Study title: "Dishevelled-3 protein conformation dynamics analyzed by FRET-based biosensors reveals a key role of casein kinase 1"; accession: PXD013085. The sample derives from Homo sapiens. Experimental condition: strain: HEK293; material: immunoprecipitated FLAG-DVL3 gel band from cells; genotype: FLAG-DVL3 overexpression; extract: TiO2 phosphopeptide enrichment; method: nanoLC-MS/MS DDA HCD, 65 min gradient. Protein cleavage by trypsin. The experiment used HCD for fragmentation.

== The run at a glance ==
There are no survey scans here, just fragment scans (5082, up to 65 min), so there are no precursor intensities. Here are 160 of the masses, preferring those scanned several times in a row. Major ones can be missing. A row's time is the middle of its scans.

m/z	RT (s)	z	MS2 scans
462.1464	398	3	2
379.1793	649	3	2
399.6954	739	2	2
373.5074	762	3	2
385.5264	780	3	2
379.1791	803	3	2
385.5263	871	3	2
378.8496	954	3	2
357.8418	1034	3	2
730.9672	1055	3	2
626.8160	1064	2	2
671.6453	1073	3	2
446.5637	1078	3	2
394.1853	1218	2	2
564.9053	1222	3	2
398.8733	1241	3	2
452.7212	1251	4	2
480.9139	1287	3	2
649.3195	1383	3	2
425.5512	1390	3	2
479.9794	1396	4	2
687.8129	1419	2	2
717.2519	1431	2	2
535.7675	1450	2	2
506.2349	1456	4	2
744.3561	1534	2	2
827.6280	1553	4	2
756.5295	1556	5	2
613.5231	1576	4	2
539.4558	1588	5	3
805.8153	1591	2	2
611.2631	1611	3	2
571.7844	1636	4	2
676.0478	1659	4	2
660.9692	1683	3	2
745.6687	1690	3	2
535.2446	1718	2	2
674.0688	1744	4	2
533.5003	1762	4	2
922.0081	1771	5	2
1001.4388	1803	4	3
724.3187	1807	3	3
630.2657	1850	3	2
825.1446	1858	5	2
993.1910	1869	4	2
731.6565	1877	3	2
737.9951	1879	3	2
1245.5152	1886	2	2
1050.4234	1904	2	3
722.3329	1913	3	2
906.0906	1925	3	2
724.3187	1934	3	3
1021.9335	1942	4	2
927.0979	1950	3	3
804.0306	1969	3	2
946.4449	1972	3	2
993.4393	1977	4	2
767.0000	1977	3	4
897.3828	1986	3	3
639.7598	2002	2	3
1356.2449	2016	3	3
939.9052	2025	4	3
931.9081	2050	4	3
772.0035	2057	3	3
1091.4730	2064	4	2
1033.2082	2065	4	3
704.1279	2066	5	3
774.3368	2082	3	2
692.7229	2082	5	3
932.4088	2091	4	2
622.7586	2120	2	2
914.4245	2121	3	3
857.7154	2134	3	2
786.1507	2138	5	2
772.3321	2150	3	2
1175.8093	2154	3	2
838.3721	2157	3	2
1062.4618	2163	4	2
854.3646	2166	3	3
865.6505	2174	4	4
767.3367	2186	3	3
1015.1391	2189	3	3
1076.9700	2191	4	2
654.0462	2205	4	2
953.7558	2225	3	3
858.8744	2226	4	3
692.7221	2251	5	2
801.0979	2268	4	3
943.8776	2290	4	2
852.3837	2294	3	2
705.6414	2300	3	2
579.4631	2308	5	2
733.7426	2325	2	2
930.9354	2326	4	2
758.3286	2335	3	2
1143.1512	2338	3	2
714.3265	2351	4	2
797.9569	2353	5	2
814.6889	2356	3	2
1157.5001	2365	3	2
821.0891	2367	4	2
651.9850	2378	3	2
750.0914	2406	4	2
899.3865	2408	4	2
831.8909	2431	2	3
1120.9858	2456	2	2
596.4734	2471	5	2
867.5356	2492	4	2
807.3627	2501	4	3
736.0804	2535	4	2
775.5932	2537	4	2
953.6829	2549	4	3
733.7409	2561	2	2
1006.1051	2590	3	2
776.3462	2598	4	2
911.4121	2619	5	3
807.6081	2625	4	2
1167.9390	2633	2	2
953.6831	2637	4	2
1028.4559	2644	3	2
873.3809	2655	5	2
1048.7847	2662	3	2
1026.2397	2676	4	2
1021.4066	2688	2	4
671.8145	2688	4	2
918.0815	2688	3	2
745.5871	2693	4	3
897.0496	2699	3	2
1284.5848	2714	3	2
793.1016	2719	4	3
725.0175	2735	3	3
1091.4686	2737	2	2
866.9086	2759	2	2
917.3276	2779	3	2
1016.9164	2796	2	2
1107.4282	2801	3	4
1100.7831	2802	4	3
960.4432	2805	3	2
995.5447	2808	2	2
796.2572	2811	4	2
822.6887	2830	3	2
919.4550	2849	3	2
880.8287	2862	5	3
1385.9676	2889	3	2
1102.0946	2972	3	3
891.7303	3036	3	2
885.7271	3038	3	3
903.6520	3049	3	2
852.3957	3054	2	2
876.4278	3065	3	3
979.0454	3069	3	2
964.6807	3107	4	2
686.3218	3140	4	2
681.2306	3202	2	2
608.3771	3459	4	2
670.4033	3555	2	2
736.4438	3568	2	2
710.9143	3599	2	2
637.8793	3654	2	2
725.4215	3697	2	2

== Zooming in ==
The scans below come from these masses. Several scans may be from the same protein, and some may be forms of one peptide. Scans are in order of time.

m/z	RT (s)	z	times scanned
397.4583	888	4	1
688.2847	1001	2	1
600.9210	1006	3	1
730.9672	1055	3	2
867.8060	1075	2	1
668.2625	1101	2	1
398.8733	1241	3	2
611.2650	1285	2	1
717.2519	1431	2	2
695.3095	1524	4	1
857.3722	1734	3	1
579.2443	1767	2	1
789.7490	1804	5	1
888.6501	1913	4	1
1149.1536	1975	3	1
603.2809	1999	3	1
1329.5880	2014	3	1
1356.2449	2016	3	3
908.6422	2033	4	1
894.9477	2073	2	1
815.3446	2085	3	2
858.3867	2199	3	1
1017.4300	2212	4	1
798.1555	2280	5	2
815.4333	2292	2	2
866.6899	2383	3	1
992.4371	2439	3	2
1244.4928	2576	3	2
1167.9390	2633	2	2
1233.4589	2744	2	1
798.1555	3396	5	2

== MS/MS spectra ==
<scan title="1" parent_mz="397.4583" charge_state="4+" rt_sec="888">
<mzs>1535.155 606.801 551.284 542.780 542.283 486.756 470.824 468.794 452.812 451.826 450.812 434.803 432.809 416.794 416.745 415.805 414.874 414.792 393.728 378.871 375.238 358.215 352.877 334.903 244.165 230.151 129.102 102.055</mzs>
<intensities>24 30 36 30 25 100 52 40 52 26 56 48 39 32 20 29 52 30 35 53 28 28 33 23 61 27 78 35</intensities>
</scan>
Putative IDs:
  KTQQEGEEREKPK, probability 99%
Source protein: Nucleolar protein 14 (NOP14, P78316)
Peak annotations: 102.06 is immonium E; 129.10 is y1-H2O; 230.15 is b2; 244.17 is y2; 358.22 is b3; 393.73 is y6++; 486.76 is y8++; 542.28 is y9-H2O++; 542.78 is y9-H2O++ isotope; 551.28 is y9++; 606.80 is y10-NH3++

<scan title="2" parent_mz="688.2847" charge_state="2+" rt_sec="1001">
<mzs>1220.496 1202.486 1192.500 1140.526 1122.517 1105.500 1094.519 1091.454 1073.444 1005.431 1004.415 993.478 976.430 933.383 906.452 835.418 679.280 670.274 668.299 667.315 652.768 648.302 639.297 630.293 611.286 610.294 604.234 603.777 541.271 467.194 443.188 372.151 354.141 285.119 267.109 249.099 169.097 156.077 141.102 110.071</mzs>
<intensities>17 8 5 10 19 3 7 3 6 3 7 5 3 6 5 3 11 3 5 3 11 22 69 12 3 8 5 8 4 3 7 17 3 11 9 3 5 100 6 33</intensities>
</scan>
Putative IDs:
  APSERS(ph)GPAASEH, probability 95%
Source protein: Segment polarity protein dishevelled homolog DVL-3 (DVL3, Q92997)
Peak annotations: 110.07 is immonium H; 141.10 is a2; 156.08 is y1; 169.10 is b2; 267.11 is y2-H2O; 285.12 is y2; 354.14 is y3-H2O; 372.15 is y3; 443.19 is y4; 467.19 is b9++; 541.27 is b5; 603.78 is y12-H3PO4++; 610.29 is b6-H3PO4; 639.30 is p-H3PO4++; 652.77 is y12++; 667.32 is b7-H3PO4; 668.30 is y7; 679.28 is p-H2O++; 933.38 is b9; 976.43 is a10; 993.48 is b11-H3PO4; 1004.42 is b10; 1073.44 is b11-H2O; 1091.45 is b11; 1122.52 is b12-H3PO4; 1192.50 is a12; 1202.49 is b12-H2O; 1220.50 is b12

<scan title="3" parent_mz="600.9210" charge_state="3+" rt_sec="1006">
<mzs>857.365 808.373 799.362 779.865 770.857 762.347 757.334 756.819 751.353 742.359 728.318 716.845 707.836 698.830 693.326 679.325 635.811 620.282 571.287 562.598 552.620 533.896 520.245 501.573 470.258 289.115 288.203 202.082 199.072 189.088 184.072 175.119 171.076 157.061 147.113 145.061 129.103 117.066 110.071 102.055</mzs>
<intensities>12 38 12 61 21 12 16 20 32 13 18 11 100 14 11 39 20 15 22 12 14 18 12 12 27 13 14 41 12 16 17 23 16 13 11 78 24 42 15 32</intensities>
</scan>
Putative IDs:
  SGGSGSESDHTTRSS(ph)LR, probability 45%
  SGGSGSESDHTTRS(ph)SLR, probability 20%
  SGGSGSESDHT(ph)TRSSLR, probability 15%
  SGGSGSESDHTT(ph)RSSLR, probability 15%
Source protein: Segment polarity protein dishevelled homolog DVL-3 (DVL3, Q92997)
Peak annotations under the best match: 102.06 is immonium E; 110.07 is immonium H; 117.07 is a2; 145.06 is b2; 175.12 is y1; 184.07 is b3-H2O; 202.08 is b3; 288.20 is y2; 289.12 is b4; 470.26 is y8-H3PO4++; 533.90 is y14+++; 571.29 is y10-H3PO4++; 620.28 is y10++; 635.81 is y11-H3PO4++; 679.33 is y12-H3PO4++; 707.84 is y13-H3PO4++; 728.32 is y12++; 751.35 is y14-H3PO4++; 756.82 is y13++; 779.87 is y15-H3PO4++; 808.37 is y16-H3PO4++; 857.37 is y16++

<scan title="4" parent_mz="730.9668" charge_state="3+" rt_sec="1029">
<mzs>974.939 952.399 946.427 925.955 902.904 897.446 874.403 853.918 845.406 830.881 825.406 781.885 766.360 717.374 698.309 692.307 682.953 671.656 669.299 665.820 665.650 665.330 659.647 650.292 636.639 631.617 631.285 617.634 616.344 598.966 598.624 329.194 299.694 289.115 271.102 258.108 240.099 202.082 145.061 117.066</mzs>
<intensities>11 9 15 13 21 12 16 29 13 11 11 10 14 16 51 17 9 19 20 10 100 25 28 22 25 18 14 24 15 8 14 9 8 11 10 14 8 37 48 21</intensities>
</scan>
Putative IDs:
  SGGSGSESDHTTRS(ph)S(ph)LRGPR, probability 20%
  SGGSGSESDHT(ph)TRSS(ph)LRGPR, probability 20%
  SGGSGSESDHTT(ph)RSS(ph)LRGPR, probability 15%
  SGGSGSESDHT(ph)TRS(ph)SLRGPR, probability 10%
Source protein: Segment polarity protein dishevelled homolog DVL-3 (DVL3, Q92997), if the peptide is right
Peak annotations under the best match: 117.07 is a2; 145.06 is b2; 202.08 is b3; 271.10 is b4-H2O; 289.12 is b4; 299.69 is y5++; 329.19 is y3; 665.33 is y11-H3PO4++; 682.95 is y18+++; 698.31 is p-H3PO4+++; 766.36 is y13-H3PO4++; 830.88 is y14-H3PO4++; 874.40 is y15-H3PO4++; 902.90 is y16-H3PO4++; 946.43 is y17-H3PO4++; 974.94 is y18-H3PO4++

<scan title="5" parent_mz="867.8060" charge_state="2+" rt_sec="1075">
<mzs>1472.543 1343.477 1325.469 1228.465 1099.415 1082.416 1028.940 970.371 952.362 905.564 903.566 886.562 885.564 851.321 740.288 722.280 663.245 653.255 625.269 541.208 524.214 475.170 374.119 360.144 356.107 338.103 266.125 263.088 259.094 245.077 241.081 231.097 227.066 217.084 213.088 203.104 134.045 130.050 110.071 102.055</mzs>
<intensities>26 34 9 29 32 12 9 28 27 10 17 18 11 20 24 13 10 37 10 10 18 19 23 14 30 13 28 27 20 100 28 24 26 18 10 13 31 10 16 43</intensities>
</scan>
Putative IDs:
  HQEEESETEEDEED, probability 99%
Source protein: Filaggrin-2 (FLG2, Q5D862), a common contaminant
Peak annotations: 102.06 is immonium E; 110.07 is immonium H; 134.05 is y1; 203.10 is int(ET-CO); 213.09 is int(ET-H2O); 217.08 is int(ES); 231.10 is int(ET); 241.08 is int(EE-H2O); 245.08 is y2-H2O; 259.09 is int(EE); 263.09 is y2; 266.13 is b2; 360.14 is int(ETE); 374.12 is y3-H2O; 475.17 is int(EEES); 524.21 is b4; 541.21 is b9-H2O++; 653.26 is b5; 663.25 is b11-H2O++; 722.28 is b6-H2O; 740.29 is b6; 851.32 is b7-H2O; 952.36 is b8-H2O; 970.37 is b8; 1099.42 is b9; 1228.47 is b10; 1325.47 is b11-H2O; 1343.48 is b11; 1472.54 is b12

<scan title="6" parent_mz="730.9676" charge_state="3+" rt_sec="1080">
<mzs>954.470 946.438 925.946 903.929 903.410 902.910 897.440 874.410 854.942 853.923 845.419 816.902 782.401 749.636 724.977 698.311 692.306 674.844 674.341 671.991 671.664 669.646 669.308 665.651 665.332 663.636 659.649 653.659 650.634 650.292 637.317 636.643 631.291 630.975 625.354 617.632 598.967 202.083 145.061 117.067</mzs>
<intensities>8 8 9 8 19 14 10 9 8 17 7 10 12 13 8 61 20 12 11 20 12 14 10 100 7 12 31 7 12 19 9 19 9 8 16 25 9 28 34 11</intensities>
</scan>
Putative IDs:
  SGGSGS(ph)ESDHTTRSS(ph)LRGPR, probability 15%
  SGGSGS(ph)ESDHTTRS(ph)SLRGPR, probability 15%
  SGGSGS(ph)ESDHT(ph)TRSSLRGPR, probability 10%
  SGGSGS(ph)ESDHTT(ph)RSSLRGPR, probability 10%
Source protein: Segment polarity protein dishevelled homolog DVL-3 (DVL3, Q92997), if the peptide is right
Peak annotations under the best match: 117.07 is a2; 145.06 is b2; 202.08 is b3; 625.35 is y11-H3PO4++; 665.33 is y11-H2O++; 674.34 is y11++; 674.84 is y11++ isotope; 698.31 is p-H3PO4+++; 724.98 is p-H2O+++; 874.41 is y15-H3PO4++; 902.91 is y16-H3PO4++; 903.41 is y16-H3PO4++ isotope; 946.44 is y17-H3PO4++

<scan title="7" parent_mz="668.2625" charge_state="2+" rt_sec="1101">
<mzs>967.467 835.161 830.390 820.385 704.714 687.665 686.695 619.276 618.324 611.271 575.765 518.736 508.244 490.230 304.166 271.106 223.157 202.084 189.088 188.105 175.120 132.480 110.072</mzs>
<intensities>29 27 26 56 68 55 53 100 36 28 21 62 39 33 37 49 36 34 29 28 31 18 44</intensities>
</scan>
Putative IDs:
  SNS(ph)FSDKGEER, probability 99%
Source protein: Cytoplasmic dynein 2 intermediate chain 1 (DYNC2I1, Q8WVS4)
Peak annotations: 175.12 is y1; 202.08 is b2; 271.11 is b3-H3PO4; 304.17 is y2; 490.23 is y4; 575.77 is y10-H3PO4++; 618.32 is y5; 619.28 is p-H3PO4++; 820.39 is y7

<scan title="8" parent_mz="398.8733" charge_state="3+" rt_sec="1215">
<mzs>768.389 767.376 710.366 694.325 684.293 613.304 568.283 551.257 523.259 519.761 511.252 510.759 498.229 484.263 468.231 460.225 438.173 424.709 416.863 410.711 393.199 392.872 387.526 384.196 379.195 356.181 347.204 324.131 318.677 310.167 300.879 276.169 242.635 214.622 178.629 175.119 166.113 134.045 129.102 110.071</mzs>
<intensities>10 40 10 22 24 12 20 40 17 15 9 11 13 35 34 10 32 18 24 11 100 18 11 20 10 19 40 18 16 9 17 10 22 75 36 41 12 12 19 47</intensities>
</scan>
Putative IDs:
  RRDGPEHATR, probability 99%
Source protein: Segment polarity protein dishevelled homolog DVL-3 (DVL3, Q92997)
Peak annotations: 110.07 is immonium H; 175.12 is y1; 214.62 is b3++; 242.64 is y4++; 276.17 is y2; 347.20 is y3; 356.18 is b6++; 384.20 is y7++; 392.87 is p-H2O+++; 393.20 is p-NH3+++; 424.71 is b7++; 460.23 is b8++; 468.23 is b4-NH3; 484.26 is y4; 510.76 is b9++; 511.25 is y9-NH3++; 519.76 is y9++; 613.30 is y5; 694.33 is b6-NH3; 710.37 is y6; 767.38 is y7

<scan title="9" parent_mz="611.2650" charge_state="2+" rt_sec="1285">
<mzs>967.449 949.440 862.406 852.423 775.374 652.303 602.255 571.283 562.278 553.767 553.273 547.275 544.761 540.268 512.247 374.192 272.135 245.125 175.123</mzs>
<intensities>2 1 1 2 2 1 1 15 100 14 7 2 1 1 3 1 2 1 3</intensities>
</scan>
Putative IDs:
  RDSLGT(ph)YSSR, probability 55%
  RDS(ph)LGTYSSR, probability 40%
Source protein: 182 kDa tankyrase-1-binding protein (TNKS1BP1, Q9C0C2)
Peak annotations under the best match: 245.13 is y2-NH3; 272.14 is b2; 512.25 is y4; 562.28 is p-H3PO4++; 602.26 is p-H2O++; 652.30 is y6-H3PO4; 775.37 is b7-H3PO4; 852.42 is y8-H3PO4; 862.41 is b8-H3PO4; 949.44 is b9-H3PO4; 967.45 is y9-H3PO4

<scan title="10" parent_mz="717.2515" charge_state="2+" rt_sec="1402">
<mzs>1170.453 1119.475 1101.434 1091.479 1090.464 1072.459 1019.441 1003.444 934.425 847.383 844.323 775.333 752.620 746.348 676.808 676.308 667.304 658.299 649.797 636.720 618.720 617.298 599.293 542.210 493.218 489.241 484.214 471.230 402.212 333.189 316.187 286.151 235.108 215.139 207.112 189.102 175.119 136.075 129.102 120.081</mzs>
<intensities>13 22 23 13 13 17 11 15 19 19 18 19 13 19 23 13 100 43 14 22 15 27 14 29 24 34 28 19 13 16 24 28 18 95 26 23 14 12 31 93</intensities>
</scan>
Putative IDs:
  FSS(ph)STEQSS(ph)ASR, probability 70%
  FSS(ph)STEQSSAS(ph)R, probability 10%
  FSS(ph)STEQS(ph)SASR, probability 10%
Source protein: Segment polarity protein dishevelled homolog DVL-3 (DVL3, Q92997) (or a close relative)
Peak annotations under the best match: 120.08 is immonium F; 175.12 is y1; 207.11 is a2; 235.11 is b2; 333.19 is y3; 402.21 is y4-H3PO4; 489.24 is y5-H3PO4; 617.30 is y6-H3PO4; 746.35 is y7-H3PO4; 844.32 is y7; 847.38 is y8-H3PO4; 934.43 is y9-H3PO4; 1101.43 is y10-H3PO4

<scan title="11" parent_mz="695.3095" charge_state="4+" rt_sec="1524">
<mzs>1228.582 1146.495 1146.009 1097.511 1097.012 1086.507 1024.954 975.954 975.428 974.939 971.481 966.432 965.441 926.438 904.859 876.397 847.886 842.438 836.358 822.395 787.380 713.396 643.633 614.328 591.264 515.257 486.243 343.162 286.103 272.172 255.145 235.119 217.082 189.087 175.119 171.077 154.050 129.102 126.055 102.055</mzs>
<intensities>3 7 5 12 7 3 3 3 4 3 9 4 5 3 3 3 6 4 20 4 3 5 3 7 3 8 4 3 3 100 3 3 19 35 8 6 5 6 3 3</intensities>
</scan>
Putative IDs:
  SESGTDLREHS(ph)PSESEKEVVGADPR, probability 70%
  SES(ph)GTDLREHSPSESEKEVVGADPR, probability 10%
Source protein: Transcriptional repressor NF-X1 (NFX1, Q12986), if the peptide is right
Peak annotations under the best match: 102.06 is immonium E; 175.12 is y1; 189.09 is a2; 217.08 is b2; 255.15 is y2-NH3; 272.17 is y2; 286.10 is b3-H2O; 343.16 is int(VGAD); 515.26 is y5; 591.26 is b11-H3PO4++; 614.33 is y6; 713.40 is y7; 836.36 is b23+++; 842.44 is y8; 904.86 is b16++

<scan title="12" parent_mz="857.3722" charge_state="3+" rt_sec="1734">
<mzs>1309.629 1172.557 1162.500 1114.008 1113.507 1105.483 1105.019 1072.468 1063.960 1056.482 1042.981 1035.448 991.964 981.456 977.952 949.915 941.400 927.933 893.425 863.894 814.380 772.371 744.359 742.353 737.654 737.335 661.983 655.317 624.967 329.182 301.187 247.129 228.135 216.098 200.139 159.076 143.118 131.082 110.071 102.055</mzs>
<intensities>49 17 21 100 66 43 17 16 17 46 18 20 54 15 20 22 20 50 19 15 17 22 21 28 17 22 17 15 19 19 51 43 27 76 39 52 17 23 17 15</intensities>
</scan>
Putative IDs:
  TGGIGDSRPPSFHPHAGGGS(ph)QENLD, probability 99%
Source protein: Segment polarity protein dishevelled homolog DVL-3 (DVL3, Q92997)
Peak annotations: 102.06 is immonium E; 110.07 is immonium H; 131.08 is a2; 159.08 is b2; 200.14 is int(NL-CO); 216.10 is b3; 228.14 is int(NL); 247.13 is y2; 301.19 is a4; 329.18 is b4; 655.32 is b13++; 744.36 is b8; 772.37 is b15++; 893.43 is b19++; 927.93 is b20-H3PO4++; 991.96 is b21-H3PO4++; 1035.45 is y19++; 1056.48 is b22-H3PO4++; 1105.48 is b22++; 1113.51 is b23-H3PO4++; 1114.01 is b23-H3PO4++ isotope; 1162.50 is b23++; 1309.63 is b13

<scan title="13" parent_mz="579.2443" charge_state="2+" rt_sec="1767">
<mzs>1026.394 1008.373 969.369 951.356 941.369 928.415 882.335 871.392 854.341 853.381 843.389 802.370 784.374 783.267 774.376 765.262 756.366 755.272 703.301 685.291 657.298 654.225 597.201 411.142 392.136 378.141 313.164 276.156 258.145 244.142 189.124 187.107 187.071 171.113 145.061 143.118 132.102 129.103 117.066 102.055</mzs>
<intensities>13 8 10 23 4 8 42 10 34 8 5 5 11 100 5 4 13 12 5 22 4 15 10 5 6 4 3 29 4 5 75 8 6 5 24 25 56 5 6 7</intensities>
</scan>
Putative IDs:
  SRS(ph)GEGEVSGL, probability 95%
Source protein: Transcription intermediary factor 1-beta (TRIM28, Q13263)
Peak annotations: 102.06 is immonium E; 117.07 is int(SG-CO); 132.10 is y1; 145.06 is int(SG); 171.11 is y2-H2O; 187.07 is int(GE); 187.11 is int(VS); 189.12 is y2; 244.14 is b2; 258.15 is y3-H2O; 276.16 is y3; 313.16 is b3-H3PO4; 392.14 is b7++; 411.14 is b3; 597.20 is b5; 654.23 is b6; 685.29 is b7-H3PO4; 755.27 is a7; 765.26 is b7-H2O; 783.27 is b7; 854.34 is a8; 871.39 is b9-H3PO4; 882.34 is b8; 928.42 is b10-H3PO4; 941.37 is a9; 951.36 is b9-H2O; 969.37 is b9; 1008.37 is b10-H2O; 1026.39 is b10

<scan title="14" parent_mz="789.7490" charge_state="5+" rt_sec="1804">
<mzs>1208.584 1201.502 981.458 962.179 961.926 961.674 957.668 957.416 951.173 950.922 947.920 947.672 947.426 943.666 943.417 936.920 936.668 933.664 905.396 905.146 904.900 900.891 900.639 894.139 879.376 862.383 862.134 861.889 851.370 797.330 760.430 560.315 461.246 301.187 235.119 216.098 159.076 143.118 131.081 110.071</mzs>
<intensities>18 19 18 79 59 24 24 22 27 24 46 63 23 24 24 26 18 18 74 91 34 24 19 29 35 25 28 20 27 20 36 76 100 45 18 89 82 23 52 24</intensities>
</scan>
Putative IDs:
  TGGIGDSRPPSFHPHAGGGSQENLDNDTETDSLVSAQR, carrying a calcium ion in place of two protons (+37.947 Da) at an undetermined site, probability 40%
Source protein: Segment polarity protein dishevelled homolog DVL-3 (DVL3, Q92997), if the peptide is right
Peak annotations: 110.07 is immonium H; 131.08 is a2; 159.08 is b2; 216.10 is b3; 461.25 is y4; 560.32 is y5; 760.43 is y7; 851.37 is y15++; 879.38 is y25+++; 1201.50 is y23++

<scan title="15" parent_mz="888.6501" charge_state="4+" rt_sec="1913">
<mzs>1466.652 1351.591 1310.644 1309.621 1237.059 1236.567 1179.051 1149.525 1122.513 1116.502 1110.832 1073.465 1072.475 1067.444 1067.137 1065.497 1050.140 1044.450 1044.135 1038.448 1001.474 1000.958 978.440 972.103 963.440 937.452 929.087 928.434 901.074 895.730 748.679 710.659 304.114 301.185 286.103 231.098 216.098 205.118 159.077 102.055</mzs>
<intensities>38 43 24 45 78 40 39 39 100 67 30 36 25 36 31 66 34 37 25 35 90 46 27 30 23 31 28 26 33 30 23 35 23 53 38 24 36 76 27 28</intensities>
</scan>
Relative to scan 12, this peptide measures about 981.48 Da heavier. Shared peaks include scan 12's b2, b3 and b13.
Putative IDs:
  TGGIGDSRPPSFHPHAGGGSQENLDNDTETDSLVS, probability 90%
Source protein: Segment polarity protein dishevelled homolog DVL-3 (DVL3, Q92997)
Peak annotations: 102.06 is immonium E; 159.08 is b2; 205.12 is y2; 216.10 is b3; 231.10 is int(TE); 286.10 is int(TDS-H2O); 304.11 is int(TDS); 710.66 is b22+++; 748.68 is b23+++; 901.07 is b27+++; 928.43 is b20-NH3++; 1065.50 is b22++; 1073.47 is y21++; 1116.50 is b33+++; 1122.51 is b23++; 1149.53 is b34+++; 1179.05 is b24++; 1236.57 is b25++; 1237.06 is b25++ isotope; 1309.62 is b13

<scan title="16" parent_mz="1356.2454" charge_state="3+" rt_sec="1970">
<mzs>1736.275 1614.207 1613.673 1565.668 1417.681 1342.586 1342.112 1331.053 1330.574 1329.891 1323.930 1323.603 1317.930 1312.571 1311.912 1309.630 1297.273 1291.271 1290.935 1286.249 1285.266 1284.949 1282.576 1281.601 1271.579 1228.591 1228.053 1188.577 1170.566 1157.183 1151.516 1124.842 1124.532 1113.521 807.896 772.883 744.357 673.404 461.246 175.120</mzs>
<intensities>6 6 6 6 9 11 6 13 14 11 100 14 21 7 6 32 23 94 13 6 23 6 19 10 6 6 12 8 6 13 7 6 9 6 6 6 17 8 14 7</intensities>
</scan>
Putative IDs:
  TGGIGDSRPPSFHPHAGGGS(ph)QENLDNDTETDS(ph)LVSAQR, probability 45%
  TGGIGDSRPPSFHPHAGGGS(ph)QENLDNDTET(ph)DSLVSAQR, probability 25%
  TGGIGDSRPPSFHPHAGGGS(ph)QENLDNDT(ph)ETDSLVSAQR, probability 15%
Source protein: Segment polarity protein dishevelled homolog DVL-3 (DVL3, Q92997)
Peak annotations under the best match: 175.12 is y1; 461.25 is y4; 673.40 is y6; 744.36 is b8; 807.90 is b16++; 1113.52 is b23-H3PO4++; 1188.58 is y11-H3PO4; 1309.63 is b13; 1323.60 is p-H3PO4+++; 1330.57 is y25-H3PO4++; 1342.11 is b27-H3PO4++; 1417.68 is y13-H3PO4; 1613.67 is y29++

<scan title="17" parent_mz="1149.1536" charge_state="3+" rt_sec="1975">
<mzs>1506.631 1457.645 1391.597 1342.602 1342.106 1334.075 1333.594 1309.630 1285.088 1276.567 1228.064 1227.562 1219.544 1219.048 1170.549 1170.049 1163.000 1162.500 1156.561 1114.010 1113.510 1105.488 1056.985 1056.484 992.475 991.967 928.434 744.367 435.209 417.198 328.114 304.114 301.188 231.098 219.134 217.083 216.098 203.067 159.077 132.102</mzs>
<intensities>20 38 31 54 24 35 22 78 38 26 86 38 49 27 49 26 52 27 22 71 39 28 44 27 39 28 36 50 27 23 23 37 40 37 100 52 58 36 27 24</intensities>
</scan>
Compared with scan 12, this peptide measures about 875.34 Da heavier. The peaks in common include scan 12's b2, b3, b8, b13, b22++ and b23++.
Putative IDs:
  TGGIGDSRPPSFHPHAGGGS(ph)QENLDNDTETDSL, probability 90%
Source protein: Segment polarity protein dishevelled homolog DVL-3 (DVL3, Q92997)
Peak annotations: 132.10 is y1; 159.08 is b2; 203.07 is int(DS); 216.10 is b3; 217.08 is int(DT); 219.13 is y2; 231.10 is int(TE); 304.11 is int(TDS); 417.20 is y4-H2O; 435.21 is y4; 744.37 is b8; 991.97 is b21-H3PO4++; 992.48 is b21-H3PO4++ isotope; 1056.48 is b22-H3PO4++; 1056.99 is b22-H3PO4++ isotope; 1105.49 is b22++; 1113.51 is b23-H3PO4++; 1114.01 is b23-H3PO4++ isotope; 1162.50 is b23++; 1163.00 is b23++ isotope; 1170.05 is b24-H3PO4++; 1170.55 is b24-H3PO4++ isotope; 1219.05 is b24++; 1219.54 is b24++ isotope; 1227.56 is b25-H3PO4++; 1228.06 is b25-H3PO4++ isotope; 1276.57 is b25++; 1309.63 is b13; 1333.59 is b26++; 1342.11 is b27-H3PO4++; 1342.60 is b27-H3PO4++ isotope

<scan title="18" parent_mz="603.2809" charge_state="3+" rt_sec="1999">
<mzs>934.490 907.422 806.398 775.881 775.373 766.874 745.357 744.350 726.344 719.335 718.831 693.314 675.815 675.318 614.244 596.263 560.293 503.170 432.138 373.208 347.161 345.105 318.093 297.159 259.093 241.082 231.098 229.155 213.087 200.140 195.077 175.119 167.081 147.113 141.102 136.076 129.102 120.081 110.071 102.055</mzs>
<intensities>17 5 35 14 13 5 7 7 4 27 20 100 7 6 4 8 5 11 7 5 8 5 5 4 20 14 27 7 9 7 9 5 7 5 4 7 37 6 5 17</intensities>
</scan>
Putative IDs:
  EEISDDNAKLPCFNGR, probability 99%
Source protein: Segment polarity protein dishevelled homolog DVL-3 (DVL3, Q92997)
Peak annotations: 102.06 is a1; 120.08 is immonium F; 175.12 is y1; 200.14 is int(AK); 231.10 is a2; 241.08 is b2-H2O; 259.09 is b2; 318.09 is int(SDD); 345.11 is int(DDN); 347.16 is y6++; 432.14 is int(SDDN); 560.29 is y10++; 596.26 is y5; 675.32 is y12++; 675.82 is y12++ isotope; 693.31 is y6; 718.83 is y13++; 719.34 is y13++ isotope; 766.87 is y14-NH3++; 775.37 is y14++; 775.88 is y14++ isotope; 806.40 is y7; 934.49 is y8

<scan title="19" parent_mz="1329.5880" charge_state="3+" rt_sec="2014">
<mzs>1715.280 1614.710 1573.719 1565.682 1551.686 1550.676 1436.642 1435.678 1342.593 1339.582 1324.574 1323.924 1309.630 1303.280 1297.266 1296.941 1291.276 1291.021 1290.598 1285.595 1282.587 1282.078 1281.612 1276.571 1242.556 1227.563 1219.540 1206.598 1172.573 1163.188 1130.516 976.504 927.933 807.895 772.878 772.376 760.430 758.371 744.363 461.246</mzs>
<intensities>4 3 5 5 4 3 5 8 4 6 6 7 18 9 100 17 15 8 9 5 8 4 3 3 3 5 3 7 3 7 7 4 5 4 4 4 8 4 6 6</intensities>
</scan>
Against scan 17, this peptide measures about 541.30 Da heavier. Recurring here: scan 17's b8, b13 and b25++. Shifted by that mass: that scan's y2 to 760.43 (y7 here), y4 to 976.50 (y9 here).
Putative IDs:
  TGGIGDSRPPSFHPHAGGGS(ph)QENLDNDTETDSLVSAQR, probability 90%
Source protein: Segment polarity protein dishevelled homolog DVL-3 (DVL3, Q92997)
Peak annotations: 461.25 is y4; 744.36 is b8; 760.43 is y7; 772.38 is b15++; 772.88 is b15++ isotope; 807.90 is b16++; 927.93 is b20-H3PO4++; 976.50 is y9; 1172.57 is b12; 1206.60 is y11; 1227.56 is b25-H3PO4++; 1276.57 is b25++; 1290.60 is y25-H3PO4++; 1296.94 is p-H3PO4+++; 1309.63 is b13; 1323.92 is p-NH3+++; 1324.57 is b26-H2O++; 1339.58 is y25++; 1435.68 is y13; 1550.68 is y14; 1551.69 is y14 isotope

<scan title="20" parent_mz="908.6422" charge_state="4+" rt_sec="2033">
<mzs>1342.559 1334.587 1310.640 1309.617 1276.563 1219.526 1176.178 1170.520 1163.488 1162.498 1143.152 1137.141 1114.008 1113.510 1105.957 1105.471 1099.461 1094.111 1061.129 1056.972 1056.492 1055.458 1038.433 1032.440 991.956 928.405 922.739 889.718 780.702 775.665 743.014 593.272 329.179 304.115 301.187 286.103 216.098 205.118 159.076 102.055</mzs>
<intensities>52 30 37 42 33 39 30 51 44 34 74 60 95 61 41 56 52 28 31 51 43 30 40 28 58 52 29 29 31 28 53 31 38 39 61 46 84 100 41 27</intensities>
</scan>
Against scan 15, this peptide measures about 79.97 Da heavier. Recurring here: scan 15's b2, b3, b13 and y2. Shifted by that mass, divided by the ion's charge: scan 15's b22++ to 1105.47, b23++ to 1162.50, b25++ to 1276.56, b33+++ to 1143.15, b34+++ to 1176.18.
Putative IDs:
  TGGIGDSRPPSFHPHAGGGS(ph)QENLDNDTETDSLVS, probability 80%
  TGGIGDS(ph)RPPSFHPHAGGGSQENLDNDTETDSLVS, probability 5%
Source protein: Segment polarity protein dishevelled homolog DVL-3 (DVL3, Q92997)
Peak annotations under the best match: 102.06 is immonium E; 159.08 is b2; 205.12 is y2; 216.10 is b3; 286.10 is int(TDS-H2O); 301.19 is a4; 304.12 is int(TDS); 329.18 is b4; 991.96 is b21-H3PO4++; 1032.44 is b21-NH3++; 1056.49 is b22-H3PO4++; 1105.47 is b22++; 1113.51 is b23-H3PO4++; 1114.01 is b23-H3PO4++ isotope; 1143.15 is b33+++; 1162.50 is b23++; 1176.18 is b34+++; 1276.56 is b25++; 1309.62 is b13

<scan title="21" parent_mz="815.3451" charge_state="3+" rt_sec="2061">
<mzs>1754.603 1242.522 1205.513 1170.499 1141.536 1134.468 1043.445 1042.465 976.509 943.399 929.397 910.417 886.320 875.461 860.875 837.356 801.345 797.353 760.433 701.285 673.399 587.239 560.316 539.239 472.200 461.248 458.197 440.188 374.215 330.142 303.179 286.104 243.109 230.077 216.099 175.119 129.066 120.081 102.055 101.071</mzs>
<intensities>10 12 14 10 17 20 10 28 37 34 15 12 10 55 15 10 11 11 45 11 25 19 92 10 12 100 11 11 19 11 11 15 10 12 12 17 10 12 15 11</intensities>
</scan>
Compared with scan 19, this peptide measures about 1542.73 Da lighter. The peaks in common include that scan's y4, y7 and y9.
Putative IDs:
  AGGGSQENLDNDT(ph)ETDSLVSAQR, probability 99%
Source protein: Segment polarity protein dishevelled homolog DVL-3 (DVL3, Q92997)
Peak annotations: 101.07 is a2; 102.06 is immonium E; 129.07 is b2; 175.12 is y1; 216.10 is int(SQ); 230.08 is int(DN); 243.11 is b4; 303.18 is y2; 330.14 is b5; 374.22 is y3; 440.19 is b6-H2O; 458.20 is b6; 461.25 is y4; 560.32 is y5; 587.24 is b7; 673.40 is y6; 701.29 is b8; 760.43 is y7; 875.46 is y8; 929.40 is b10; 976.51 is y9; 1043.45 is b11; 1754.60 is b17-NH3

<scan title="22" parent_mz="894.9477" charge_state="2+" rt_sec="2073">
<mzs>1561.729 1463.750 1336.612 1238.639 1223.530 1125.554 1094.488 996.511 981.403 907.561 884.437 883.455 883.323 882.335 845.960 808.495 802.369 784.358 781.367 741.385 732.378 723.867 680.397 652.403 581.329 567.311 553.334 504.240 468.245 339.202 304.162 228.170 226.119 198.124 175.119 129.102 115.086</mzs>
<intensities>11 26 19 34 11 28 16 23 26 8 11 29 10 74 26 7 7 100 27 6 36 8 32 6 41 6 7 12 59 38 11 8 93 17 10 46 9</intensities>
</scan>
Putative IDs:
  KVPQLEIVPNS(ph)AEER, probability 99%
Source protein: Alpha-S1-casein (CSN1S1, P02662, Bos taurus), a common contaminant
Peak annotations: 175.12 is y1; 198.12 is int(PQ-CO); 226.12 is int(PQ); 228.17 is b2; 304.16 is y2; 339.20 is int(PQL); 468.25 is int(PQLE); 504.24 is y4; 581.33 is int(PQLEI); 680.40 is int(PQLEIV); 732.38 is y13-H3PO4++; 781.37 is y13++; 784.36 is y7-H3PO4; 808.50 is b7; 845.96 is p-H3PO4++; 882.34 is y7; 907.56 is b8; 981.40 is y8; 996.51 is y9-H3PO4; 1094.49 is y9; 1125.55 is y10-H3PO4; 1223.53 is y10; 1238.64 is y11-H3PO4; 1336.61 is y11; 1463.75 is y13-H3PO4; 1561.73 is y13

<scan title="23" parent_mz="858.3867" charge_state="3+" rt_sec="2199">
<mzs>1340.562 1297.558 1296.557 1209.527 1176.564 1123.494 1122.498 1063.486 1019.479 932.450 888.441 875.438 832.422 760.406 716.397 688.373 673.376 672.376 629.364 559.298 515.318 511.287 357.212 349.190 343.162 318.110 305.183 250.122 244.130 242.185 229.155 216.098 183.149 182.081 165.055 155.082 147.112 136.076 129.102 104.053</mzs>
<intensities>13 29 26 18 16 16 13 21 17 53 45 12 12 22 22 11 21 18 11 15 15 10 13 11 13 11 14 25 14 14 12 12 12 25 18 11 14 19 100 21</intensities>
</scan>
Putative IDs:
  IKDAM(ox)ICAGASGVSSCMGDSGGPLVCK, probability 90%
Source protein: Chymotrypsinogen A (P00766, Bos taurus), a common contaminant
Peak annotations: 104.05 is immonium M; 129.10 is y1-H2O; 147.11 is y1; 216.10 is int(GAS); 242.19 is b2; 244.13 is int(SGV); 250.12 is y2; 349.19 is y3; 357.21 is b3; 511.29 is b5-CH4SO; 673.38 is y7; 688.37 is b6; 760.41 is y8; 875.44 is y9; 932.45 is y10; 1063.49 is y11; 1340.56 is y14

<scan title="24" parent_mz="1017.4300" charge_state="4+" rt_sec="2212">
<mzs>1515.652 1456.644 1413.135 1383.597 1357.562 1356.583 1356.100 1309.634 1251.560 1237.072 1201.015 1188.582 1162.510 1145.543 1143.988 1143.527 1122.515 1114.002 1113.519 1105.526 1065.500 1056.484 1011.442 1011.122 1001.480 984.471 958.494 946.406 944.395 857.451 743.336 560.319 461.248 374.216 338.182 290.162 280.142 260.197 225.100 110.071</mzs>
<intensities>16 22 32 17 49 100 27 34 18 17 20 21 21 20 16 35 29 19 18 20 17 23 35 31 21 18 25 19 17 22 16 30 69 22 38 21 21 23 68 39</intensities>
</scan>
Putative IDs:
  TGGIGDSRPPSFHPHAGGGS(ph)QENLDNDTETDS(ph)LVSAQR, probability 25%
  TGGIGDSRPPSFHPHAGGGSQENLDNDT(ph)ETDS(ph)LVSAQR, probability 15%
Source protein: Segment polarity protein dishevelled homolog DVL-3 (DVL3, Q92997), if the peptide is right
Peak annotations under the best match: 110.07 is immonium H; 374.22 is y3; 461.25 is y4; 560.32 is y5; 857.45 is y8-H3PO4; 958.49 is y9-H3PO4; 1056.48 is y9; 1113.52 is b23-H3PO4++; 1162.51 is b23++; 1188.58 is y11-H3PO4; 1309.63 is b13; 1383.60 is y12-H2O; 1515.65 is y13

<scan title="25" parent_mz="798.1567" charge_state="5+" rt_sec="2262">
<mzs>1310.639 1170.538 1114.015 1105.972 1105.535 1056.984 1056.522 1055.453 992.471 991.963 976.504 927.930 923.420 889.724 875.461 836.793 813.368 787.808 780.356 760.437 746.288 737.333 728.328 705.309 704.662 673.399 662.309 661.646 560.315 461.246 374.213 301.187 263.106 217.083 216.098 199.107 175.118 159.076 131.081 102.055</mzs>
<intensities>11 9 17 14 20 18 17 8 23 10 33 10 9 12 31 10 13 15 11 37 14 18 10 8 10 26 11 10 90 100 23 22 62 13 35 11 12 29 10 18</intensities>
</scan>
Putative IDs:
  TGGIGDS(ph)RPPSFHPHAGGGSQENLDNDTETDSLVSAQR, probability 30%
  TGGIGDSRPPS(ph)FHPHAGGGSQENLDNDTETDSLVSAQR, probability 30%
  TGGIGDSRPPSFHPHAGGGS(ph)QENLDNDTETDSLVSAQR, probability 25%
Source protein: Segment polarity protein dishevelled homolog DVL-3 (DVL3, Q92997)
Peak annotations under the best match: 102.06 is immonium E; 131.08 is a2; 159.08 is b2; 175.12 is y1; 216.10 is b3; 217.08 is int(DT); 374.21 is y3; 461.25 is y4; 560.32 is y5; 673.40 is y6; 760.44 is y7; 875.46 is y8; 927.93 is b20-H3PO4++; 976.50 is y9; 991.96 is b21-H3PO4++; 992.47 is b21-H3PO4++ isotope

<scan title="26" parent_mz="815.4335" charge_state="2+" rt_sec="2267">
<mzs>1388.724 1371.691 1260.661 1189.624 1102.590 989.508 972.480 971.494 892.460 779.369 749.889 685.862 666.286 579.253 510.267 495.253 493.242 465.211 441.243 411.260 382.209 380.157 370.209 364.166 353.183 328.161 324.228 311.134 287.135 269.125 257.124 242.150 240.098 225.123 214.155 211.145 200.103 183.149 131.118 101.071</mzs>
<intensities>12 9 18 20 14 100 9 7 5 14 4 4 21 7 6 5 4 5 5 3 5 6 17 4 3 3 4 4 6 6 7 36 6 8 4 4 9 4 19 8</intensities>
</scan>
Putative IDs:
  LQQASLPLLSNTNCK, probability 99%
Source protein: Chymotrypsinogen A (P00766, Bos taurus), a common contaminant
Peak annotations: 101.07 is immonium Q; 183.15 is int(LP-CO); 200.10 is int(QA); 211.15 is int(LP); 214.16 is a2; 225.12 is b2-NH3; 242.15 is b2; 257.12 is int(QQ); 269.13 is int(QAS-H2O); 287.14 is int(QAS); 324.23 is int(LPL); 328.16 is int(QQA); 353.18 is b3-NH3; 364.17 is y3; 370.21 is b3; 411.26 is int(SLPL); 441.24 is b4; 465.21 is y4; 495.25 is y9++; 510.27 is b5-H2O; 579.25 is y5; 666.29 is y6; 685.86 is y13-H2O++; 749.89 is y14-H2O++; 779.37 is y7; 892.46 is y8; 971.49 is y9-H2O; 972.48 is y9-NH3; 989.51 is y9; 1102.59 is y10; 1189.62 is y11; 1260.66 is y12; 1371.69 is y13-NH3; 1388.72 is y13

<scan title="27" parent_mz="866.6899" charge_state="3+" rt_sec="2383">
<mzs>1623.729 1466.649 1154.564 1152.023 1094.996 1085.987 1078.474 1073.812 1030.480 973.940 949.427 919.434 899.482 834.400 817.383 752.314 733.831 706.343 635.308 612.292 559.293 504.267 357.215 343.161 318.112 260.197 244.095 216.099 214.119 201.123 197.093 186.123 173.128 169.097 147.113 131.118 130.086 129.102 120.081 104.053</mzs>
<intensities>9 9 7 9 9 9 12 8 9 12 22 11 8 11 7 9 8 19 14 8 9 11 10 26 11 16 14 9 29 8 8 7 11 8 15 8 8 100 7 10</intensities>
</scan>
Putative IDs:
  VNELSKDIGS(ph)ES(ph)TEDQAMEDIK, probability 60%
  VNELSKDIGS(ph)EST(ph)EDQAMEDIK, probability 20%
  VNELSKDIGSES(ph)T(ph)EDQAMEDIK, probability 10%
Source protein: Alpha-S1-casein (CSN1S1, P02662, Bos taurus), a common contaminant
Peak annotations under the best match: 104.05 is immonium M; 129.10 is y1-H2O; 130.09 is y1-NH3; 147.11 is y1; 173.13 is int(LS-CO); 186.12 is a2; 197.09 is b2-NH3; 201.12 is int(LS); 214.12 is b2; 260.20 is y2; 343.16 is b3; 357.22 is y3-H2O; 504.27 is y4; 635.31 is y5; 706.34 is y6; 817.38 is y7-NH3; 834.40 is y7; 899.48 is b8; 949.43 is y8; 1078.47 is y9; 1154.56 is b11-H3PO4

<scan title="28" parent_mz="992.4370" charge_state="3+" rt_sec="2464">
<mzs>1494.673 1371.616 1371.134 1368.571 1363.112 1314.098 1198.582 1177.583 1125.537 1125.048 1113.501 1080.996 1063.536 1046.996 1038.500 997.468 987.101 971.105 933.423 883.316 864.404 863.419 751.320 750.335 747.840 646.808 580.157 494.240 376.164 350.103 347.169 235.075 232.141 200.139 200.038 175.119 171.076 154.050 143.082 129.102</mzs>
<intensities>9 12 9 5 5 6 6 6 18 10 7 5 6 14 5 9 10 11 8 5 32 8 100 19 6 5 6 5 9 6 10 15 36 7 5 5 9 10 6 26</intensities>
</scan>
Putative IDs:
  SM(ox)DDDFGVVKEEISDDNAKLPC(cam)FN(deam)GR, probability 99%
Source protein: Segment polarity protein dishevelled homolog DVL-3 (DVL3, Q92997)
Peak annotations: 171.08 is b2-CH4SO; 175.12 is y1; 200.14 is int(AK); 232.14 is y2; 235.08 is b2; 347.17 is y3; 350.10 is b3; 376.16 is y6++; 494.24 is y4; 580.16 is b5; 646.81 is y11++; 747.84 is y13++; 751.32 is y6; 864.40 is y7; 883.32 is b8; 933.42 is y16++; 971.11 is p-CH4SO+++; 997.47 is y17++; 1038.50 is y18-NH3++; 1047.00 is y18++; 1063.54 is y9; 1125.05 is y20++; 1177.58 is y10; 1198.58 is y21++; 1368.57 is b12; 1371.13 is y24++; 1494.67 is y13

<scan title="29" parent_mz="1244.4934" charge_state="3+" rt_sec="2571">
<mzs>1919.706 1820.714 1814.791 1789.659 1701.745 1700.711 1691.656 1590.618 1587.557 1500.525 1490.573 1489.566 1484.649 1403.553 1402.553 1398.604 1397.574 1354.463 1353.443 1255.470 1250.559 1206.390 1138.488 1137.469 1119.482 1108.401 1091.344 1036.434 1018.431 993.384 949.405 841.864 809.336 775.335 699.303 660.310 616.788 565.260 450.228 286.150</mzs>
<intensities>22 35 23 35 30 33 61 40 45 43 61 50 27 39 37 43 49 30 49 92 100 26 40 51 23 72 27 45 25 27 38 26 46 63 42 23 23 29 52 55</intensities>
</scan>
Putative IDs:
  REPGGYDSSSTLM(ox)SSELETTSFFDS(ph)DEDDSTSR, probability 99%
Source protein: Segment polarity protein dishevelled homolog DVL-3 (DVL3, Q92997)
Peak annotations: 286.15 is b2; 450.23 is y4; 565.26 is y5; 616.79 is b12-H2O++; 660.31 is b6; 699.30 is b13++; 775.34 is b7; 809.34 is y7; 841.86 is b16-H2O++; 949.41 is b9; 993.38 is y9-H3PO4; 1018.43 is b10-H2O; 1036.43 is b10; 1091.34 is y9; 1108.40 is y10-H3PO4; 1119.48 is b11-H2O; 1137.47 is b11; 1206.39 is y10; 1250.56 is b12; 1255.47 is y11-H3PO4; 1353.44 is y11; 1397.57 is b13; 1402.55 is y12-H3PO4; 1403.55 is y12-H3PO4 isotope; 1484.65 is b14; 1489.57 is y13-H3PO4; 1490.57 is y13-H3PO4 isotope; 1500.53 is y12; 1587.56 is y13; 1590.62 is y14-H3PO4; 1691.66 is y15-H3PO4; 1700.71 is b16; 1789.66 is y15; 1820.71 is y16-H3PO4

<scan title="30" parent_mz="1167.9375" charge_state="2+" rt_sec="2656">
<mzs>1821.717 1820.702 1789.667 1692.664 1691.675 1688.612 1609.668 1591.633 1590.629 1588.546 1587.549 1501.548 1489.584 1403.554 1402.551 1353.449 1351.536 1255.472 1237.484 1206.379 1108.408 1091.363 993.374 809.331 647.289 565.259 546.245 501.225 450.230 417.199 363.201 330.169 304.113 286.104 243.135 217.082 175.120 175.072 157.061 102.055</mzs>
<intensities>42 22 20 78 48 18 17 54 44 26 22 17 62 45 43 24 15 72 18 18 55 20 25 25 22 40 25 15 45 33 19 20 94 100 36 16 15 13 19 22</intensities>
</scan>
Relative to scan 29, the neutral mass is about 1396.60 Da lighter. Recurring here: that scan's y4, y5, y7, y9, y10, y11, y13 and y15. Moved by the same mass: scan 29's b16 to 304.11 (b3 here).
Putative IDs:
  SSELETTSFFDS(ph)DEDDSTSR, probability 99%
Source protein: Segment polarity protein dishevelled homolog DVL-3 (DVL3, Q92997)
Peak annotations: 102.06 is immonium E; 157.06 is b2-H2O; 175.07 is b2; 175.12 is y1; 217.08 is int(SE); 243.14 is int(EL); 286.10 is b3-H2O; 304.11 is b3; 330.17 is int(SEL); 363.20 is y3; 417.20 is b4; 450.23 is y4; 546.25 is b5; 565.26 is y5; 647.29 is b6; 809.33 is y7; 993.37 is y9-H3PO4; 1091.36 is y9; 1108.41 is y10-H3PO4; 1206.38 is y10; 1255.47 is y11-H3PO4; 1353.45 is y11; 1402.55 is y12-H3PO4; 1403.55 is y12-H3PO4 isotope; 1489.58 is y13-H3PO4; 1587.55 is y13; 1588.55 is y13 isotope; 1590.63 is y14-H3PO4; 1591.63 is y14-H3PO4 isotope; 1688.61 is y14; 1691.68 is y15-H3PO4; 1692.66 is y15-H3PO4 isotope; 1789.67 is y15; 1820.70 is y16-H3PO4; 1821.72 is y16-H3PO4 isotope

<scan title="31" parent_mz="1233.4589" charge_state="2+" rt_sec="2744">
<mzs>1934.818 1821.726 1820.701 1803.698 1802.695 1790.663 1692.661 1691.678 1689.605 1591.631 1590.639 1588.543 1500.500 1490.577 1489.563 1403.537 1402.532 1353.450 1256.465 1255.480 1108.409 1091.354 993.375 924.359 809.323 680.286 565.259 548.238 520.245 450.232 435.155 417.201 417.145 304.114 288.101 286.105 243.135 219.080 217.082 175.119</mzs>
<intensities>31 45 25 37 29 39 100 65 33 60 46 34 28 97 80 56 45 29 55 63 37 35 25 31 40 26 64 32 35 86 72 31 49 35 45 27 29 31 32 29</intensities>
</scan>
Against scan 30, the neutral mass is about 131.04 Da heavier. Recurring here: that scan's y1, y4, y5, y7, y9 and y11. Shifted by that mass: that scan's b3 to 435.16 (b4 here), b4 to 548.24 (b5 here).
Putative IDs:
  MSSELETTSFFDS(ph)DEDDSTSR, probability 99%
Source protein: Segment polarity protein dishevelled homolog DVL-3 (DVL3, Q92997)
Peak annotations: 175.12 is y1; 217.08 is int(SE); 219.08 is b2; 243.14 is int(EL); 286.11 is int(SSE-H2O); 288.10 is b3-H2O; 304.11 is int(SSE); 417.15 is b4-H2O; 417.20 is int(SSEL); 435.16 is b4; 450.23 is y4; 520.25 is a5; 548.24 is b5; 565.26 is y5; 680.29 is y6; 809.32 is y7; 924.36 is y8; 993.38 is y9-H3PO4; 1091.35 is y9; 1108.41 is y10-H3PO4; 1255.48 is y11-H3PO4; 1353.45 is y11; 1402.53 is y12-H3PO4; 1403.54 is y12-H3PO4 isotope; 1489.56 is y13-H3PO4; 1490.58 is y13-H3PO4 isotope; 1691.68 is y15-H3PO4; 1803.70 is b16-H3PO4; 1820.70 is y16-H3PO4

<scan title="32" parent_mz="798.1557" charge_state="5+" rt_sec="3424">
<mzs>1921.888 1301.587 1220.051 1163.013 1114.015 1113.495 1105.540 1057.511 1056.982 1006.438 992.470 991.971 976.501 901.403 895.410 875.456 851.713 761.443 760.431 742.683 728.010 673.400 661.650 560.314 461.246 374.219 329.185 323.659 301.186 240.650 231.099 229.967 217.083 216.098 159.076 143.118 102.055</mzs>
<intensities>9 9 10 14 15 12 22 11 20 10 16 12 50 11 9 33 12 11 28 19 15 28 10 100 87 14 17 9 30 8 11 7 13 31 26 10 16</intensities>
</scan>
Putative IDs:
  TGGIGDS(ph)RPPSFHPHAGGGSQENLDNDTETDSLVSAQR, probability 35%
  TGGIGDSRPPS(ph)FHPHAGGGSQENLDNDTETDSLVSAQR, probability 30%
  TGGIGDSRPPSFHPHAGGGS(ph)QENLDNDTETDSLVSAQR, probability 25%
Source protein: Segment polarity protein dishevelled homolog DVL-3 (DVL3, Q92997)
Peak annotations under the best match: 102.06 is immonium E; 159.08 is b2; 216.10 is b3; 217.08 is int(DT); 231.10 is int(TE); 301.19 is a4; 329.19 is b4; 374.22 is y3; 461.25 is y4; 560.31 is y5; 673.40 is y6; 760.43 is y7; 875.46 is y8; 976.50 is y9; 991.97 is b21-H3PO4++; 992.47 is b21-H3PO4++ isotope; 1105.54 is y10

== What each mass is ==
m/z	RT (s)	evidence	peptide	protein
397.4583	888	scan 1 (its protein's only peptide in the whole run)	KTQQEGEEREKPK	NOP14 (rests on one peptide)
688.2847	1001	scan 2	APSERS(ph)GPAASEH	DVL3
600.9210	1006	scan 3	SGGSGSESDHTTRSS(ph)LR (site uncertain)	DVL3
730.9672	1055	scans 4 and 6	SGGSGSESDHTTRS(ph)S(ph)LRGPR (only a guess)	DVL3, if the peptide is right
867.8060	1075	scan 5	HQEEESETEEDEED	FLG2, a contaminant
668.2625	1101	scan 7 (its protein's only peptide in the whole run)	SNS(ph)FSDKGEER	DYNC2I1 (rests on one peptide)
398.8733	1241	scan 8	RRDGPEHATR	DVL3
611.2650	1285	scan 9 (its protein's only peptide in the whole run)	RDSLGT(ph)YSSR (site uncertain)	TNKS1BP1 (rests on one peptide)
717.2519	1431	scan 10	FSS(ph)STEQSS(ph)ASR (site uncertain)	DVL3 (or a close relative)
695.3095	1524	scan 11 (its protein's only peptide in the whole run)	SESGTDLREHS(ph)PSESEKEVVGADPR (uncertain)	NFX1, if the peptide is right (rests on one peptide)
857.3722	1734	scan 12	TGGIGDSRPPSFHPHAGGGS(ph)QENLD	DVL3
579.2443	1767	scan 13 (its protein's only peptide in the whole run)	SRS(ph)GEGEVSGL	TRIM28 (rests on one peptide)
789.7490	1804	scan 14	TGGIGDSRPPSFHPHAGGGSQENLDNDTETDSLVSAQR and a calcium ion in place of two protons (+37.947 Da), position not fixed by the fragments (only a guess)	DVL3, if the peptide is right
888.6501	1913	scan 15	TGGIGDSRPPSFHPHAGGGSQENLDNDTETDSLVS	DVL3
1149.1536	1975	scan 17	TGGIGDSRPPSFHPHAGGGS(ph)QENLDNDTETDSL	DVL3
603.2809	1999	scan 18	EEISDDNAKLPCFNGR	DVL3
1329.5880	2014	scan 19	TGGIGDSRPPSFHPHAGGGS(ph)QENLDNDTETDSLVSAQR	DVL3
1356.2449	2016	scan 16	TGGIGDSRPPSFHPHAGGGS(ph)QENLDNDTETDS(ph)LVSAQR (site uncertain)	DVL3
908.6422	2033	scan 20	TGGIGDSRPPSFHPHAGGGS(ph)QENLDNDTETDSLVS (site uncertain)	DVL3
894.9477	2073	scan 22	KVPQLEIVPNS(ph)AEER	CSN1S1 of Bos taurus, a contaminant
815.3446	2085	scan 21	AGGGSQENLDNDT(ph)ETDSLVSAQR	DVL3
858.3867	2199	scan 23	IKDAM(ox)ICAGASGVSSCMGDSGGPLVCK	Chymotrypsinogen A (P00766) of Bos taurus, a contaminant
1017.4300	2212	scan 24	TGGIGDSRPPSFHPHAGGGS(ph)QENLDNDTETDS(ph)LVSAQR (only a guess)	DVL3, if the peptide is right
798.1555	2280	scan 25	TGGIGDS(ph)RPPSFHPHAGGGSQENLDNDTETDSLVSAQR (site uncertain)	DVL3
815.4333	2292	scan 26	LQQASLPLLSNTNCK	Chymotrypsinogen A (P00766) of Bos taurus, a contaminant
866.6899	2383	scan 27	VNELSKDIGS(ph)ES(ph)TEDQAMEDIK (site uncertain)	CSN1S1 of Bos taurus, a contaminant
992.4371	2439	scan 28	SM(ox)DDDFGVVKEEISDDNAKLPC(cam)FN(deam)GR	DVL3
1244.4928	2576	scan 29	REPGGYDSSSTLM(ox)SSELETTSFFDS(ph)DEDDSTSR	DVL3
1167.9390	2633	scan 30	SSELETTSFFDS(ph)DEDDSTSR	DVL3
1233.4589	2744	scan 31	MSSELETTSFFDS(ph)DEDDSTSR	DVL3
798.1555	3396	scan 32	TGGIGDS(ph)RPPSFHPHAGGGSQENLDNDTETDSLVSAQR (site uncertain)	DVL3

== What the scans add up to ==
- Scans 2, 3, 8, 10, 12, 15, 16, 17, 18, 19, 20, 21, 25, 28, 29, 30, 31 and 32: 14 peptides of Segment polarity protein dishevelled homolog DVL-3 (DVL3, Q92997). These scans cover residues 48-73, 106-143, 148-157, 168-212, 598-614 and 620-632 of its 716 residues. 1 of the peptides could also come from a close relative. Scans 4, 6, 14 and 24 may belong here too.
- Scans 22 and 27: 2 peptides of Alpha-S1-casein (CSN1S1, P02662, Bos taurus), a common contaminant. These scans cover residues 52-73 and 120-134 of its 214 residues.
- Scans 23 and 26: 2 peptides of Chymotrypsinogen A (P00766, Bos taurus), a common contaminant. These scans cover residues 155-169 and 176-202 of its 245 residues.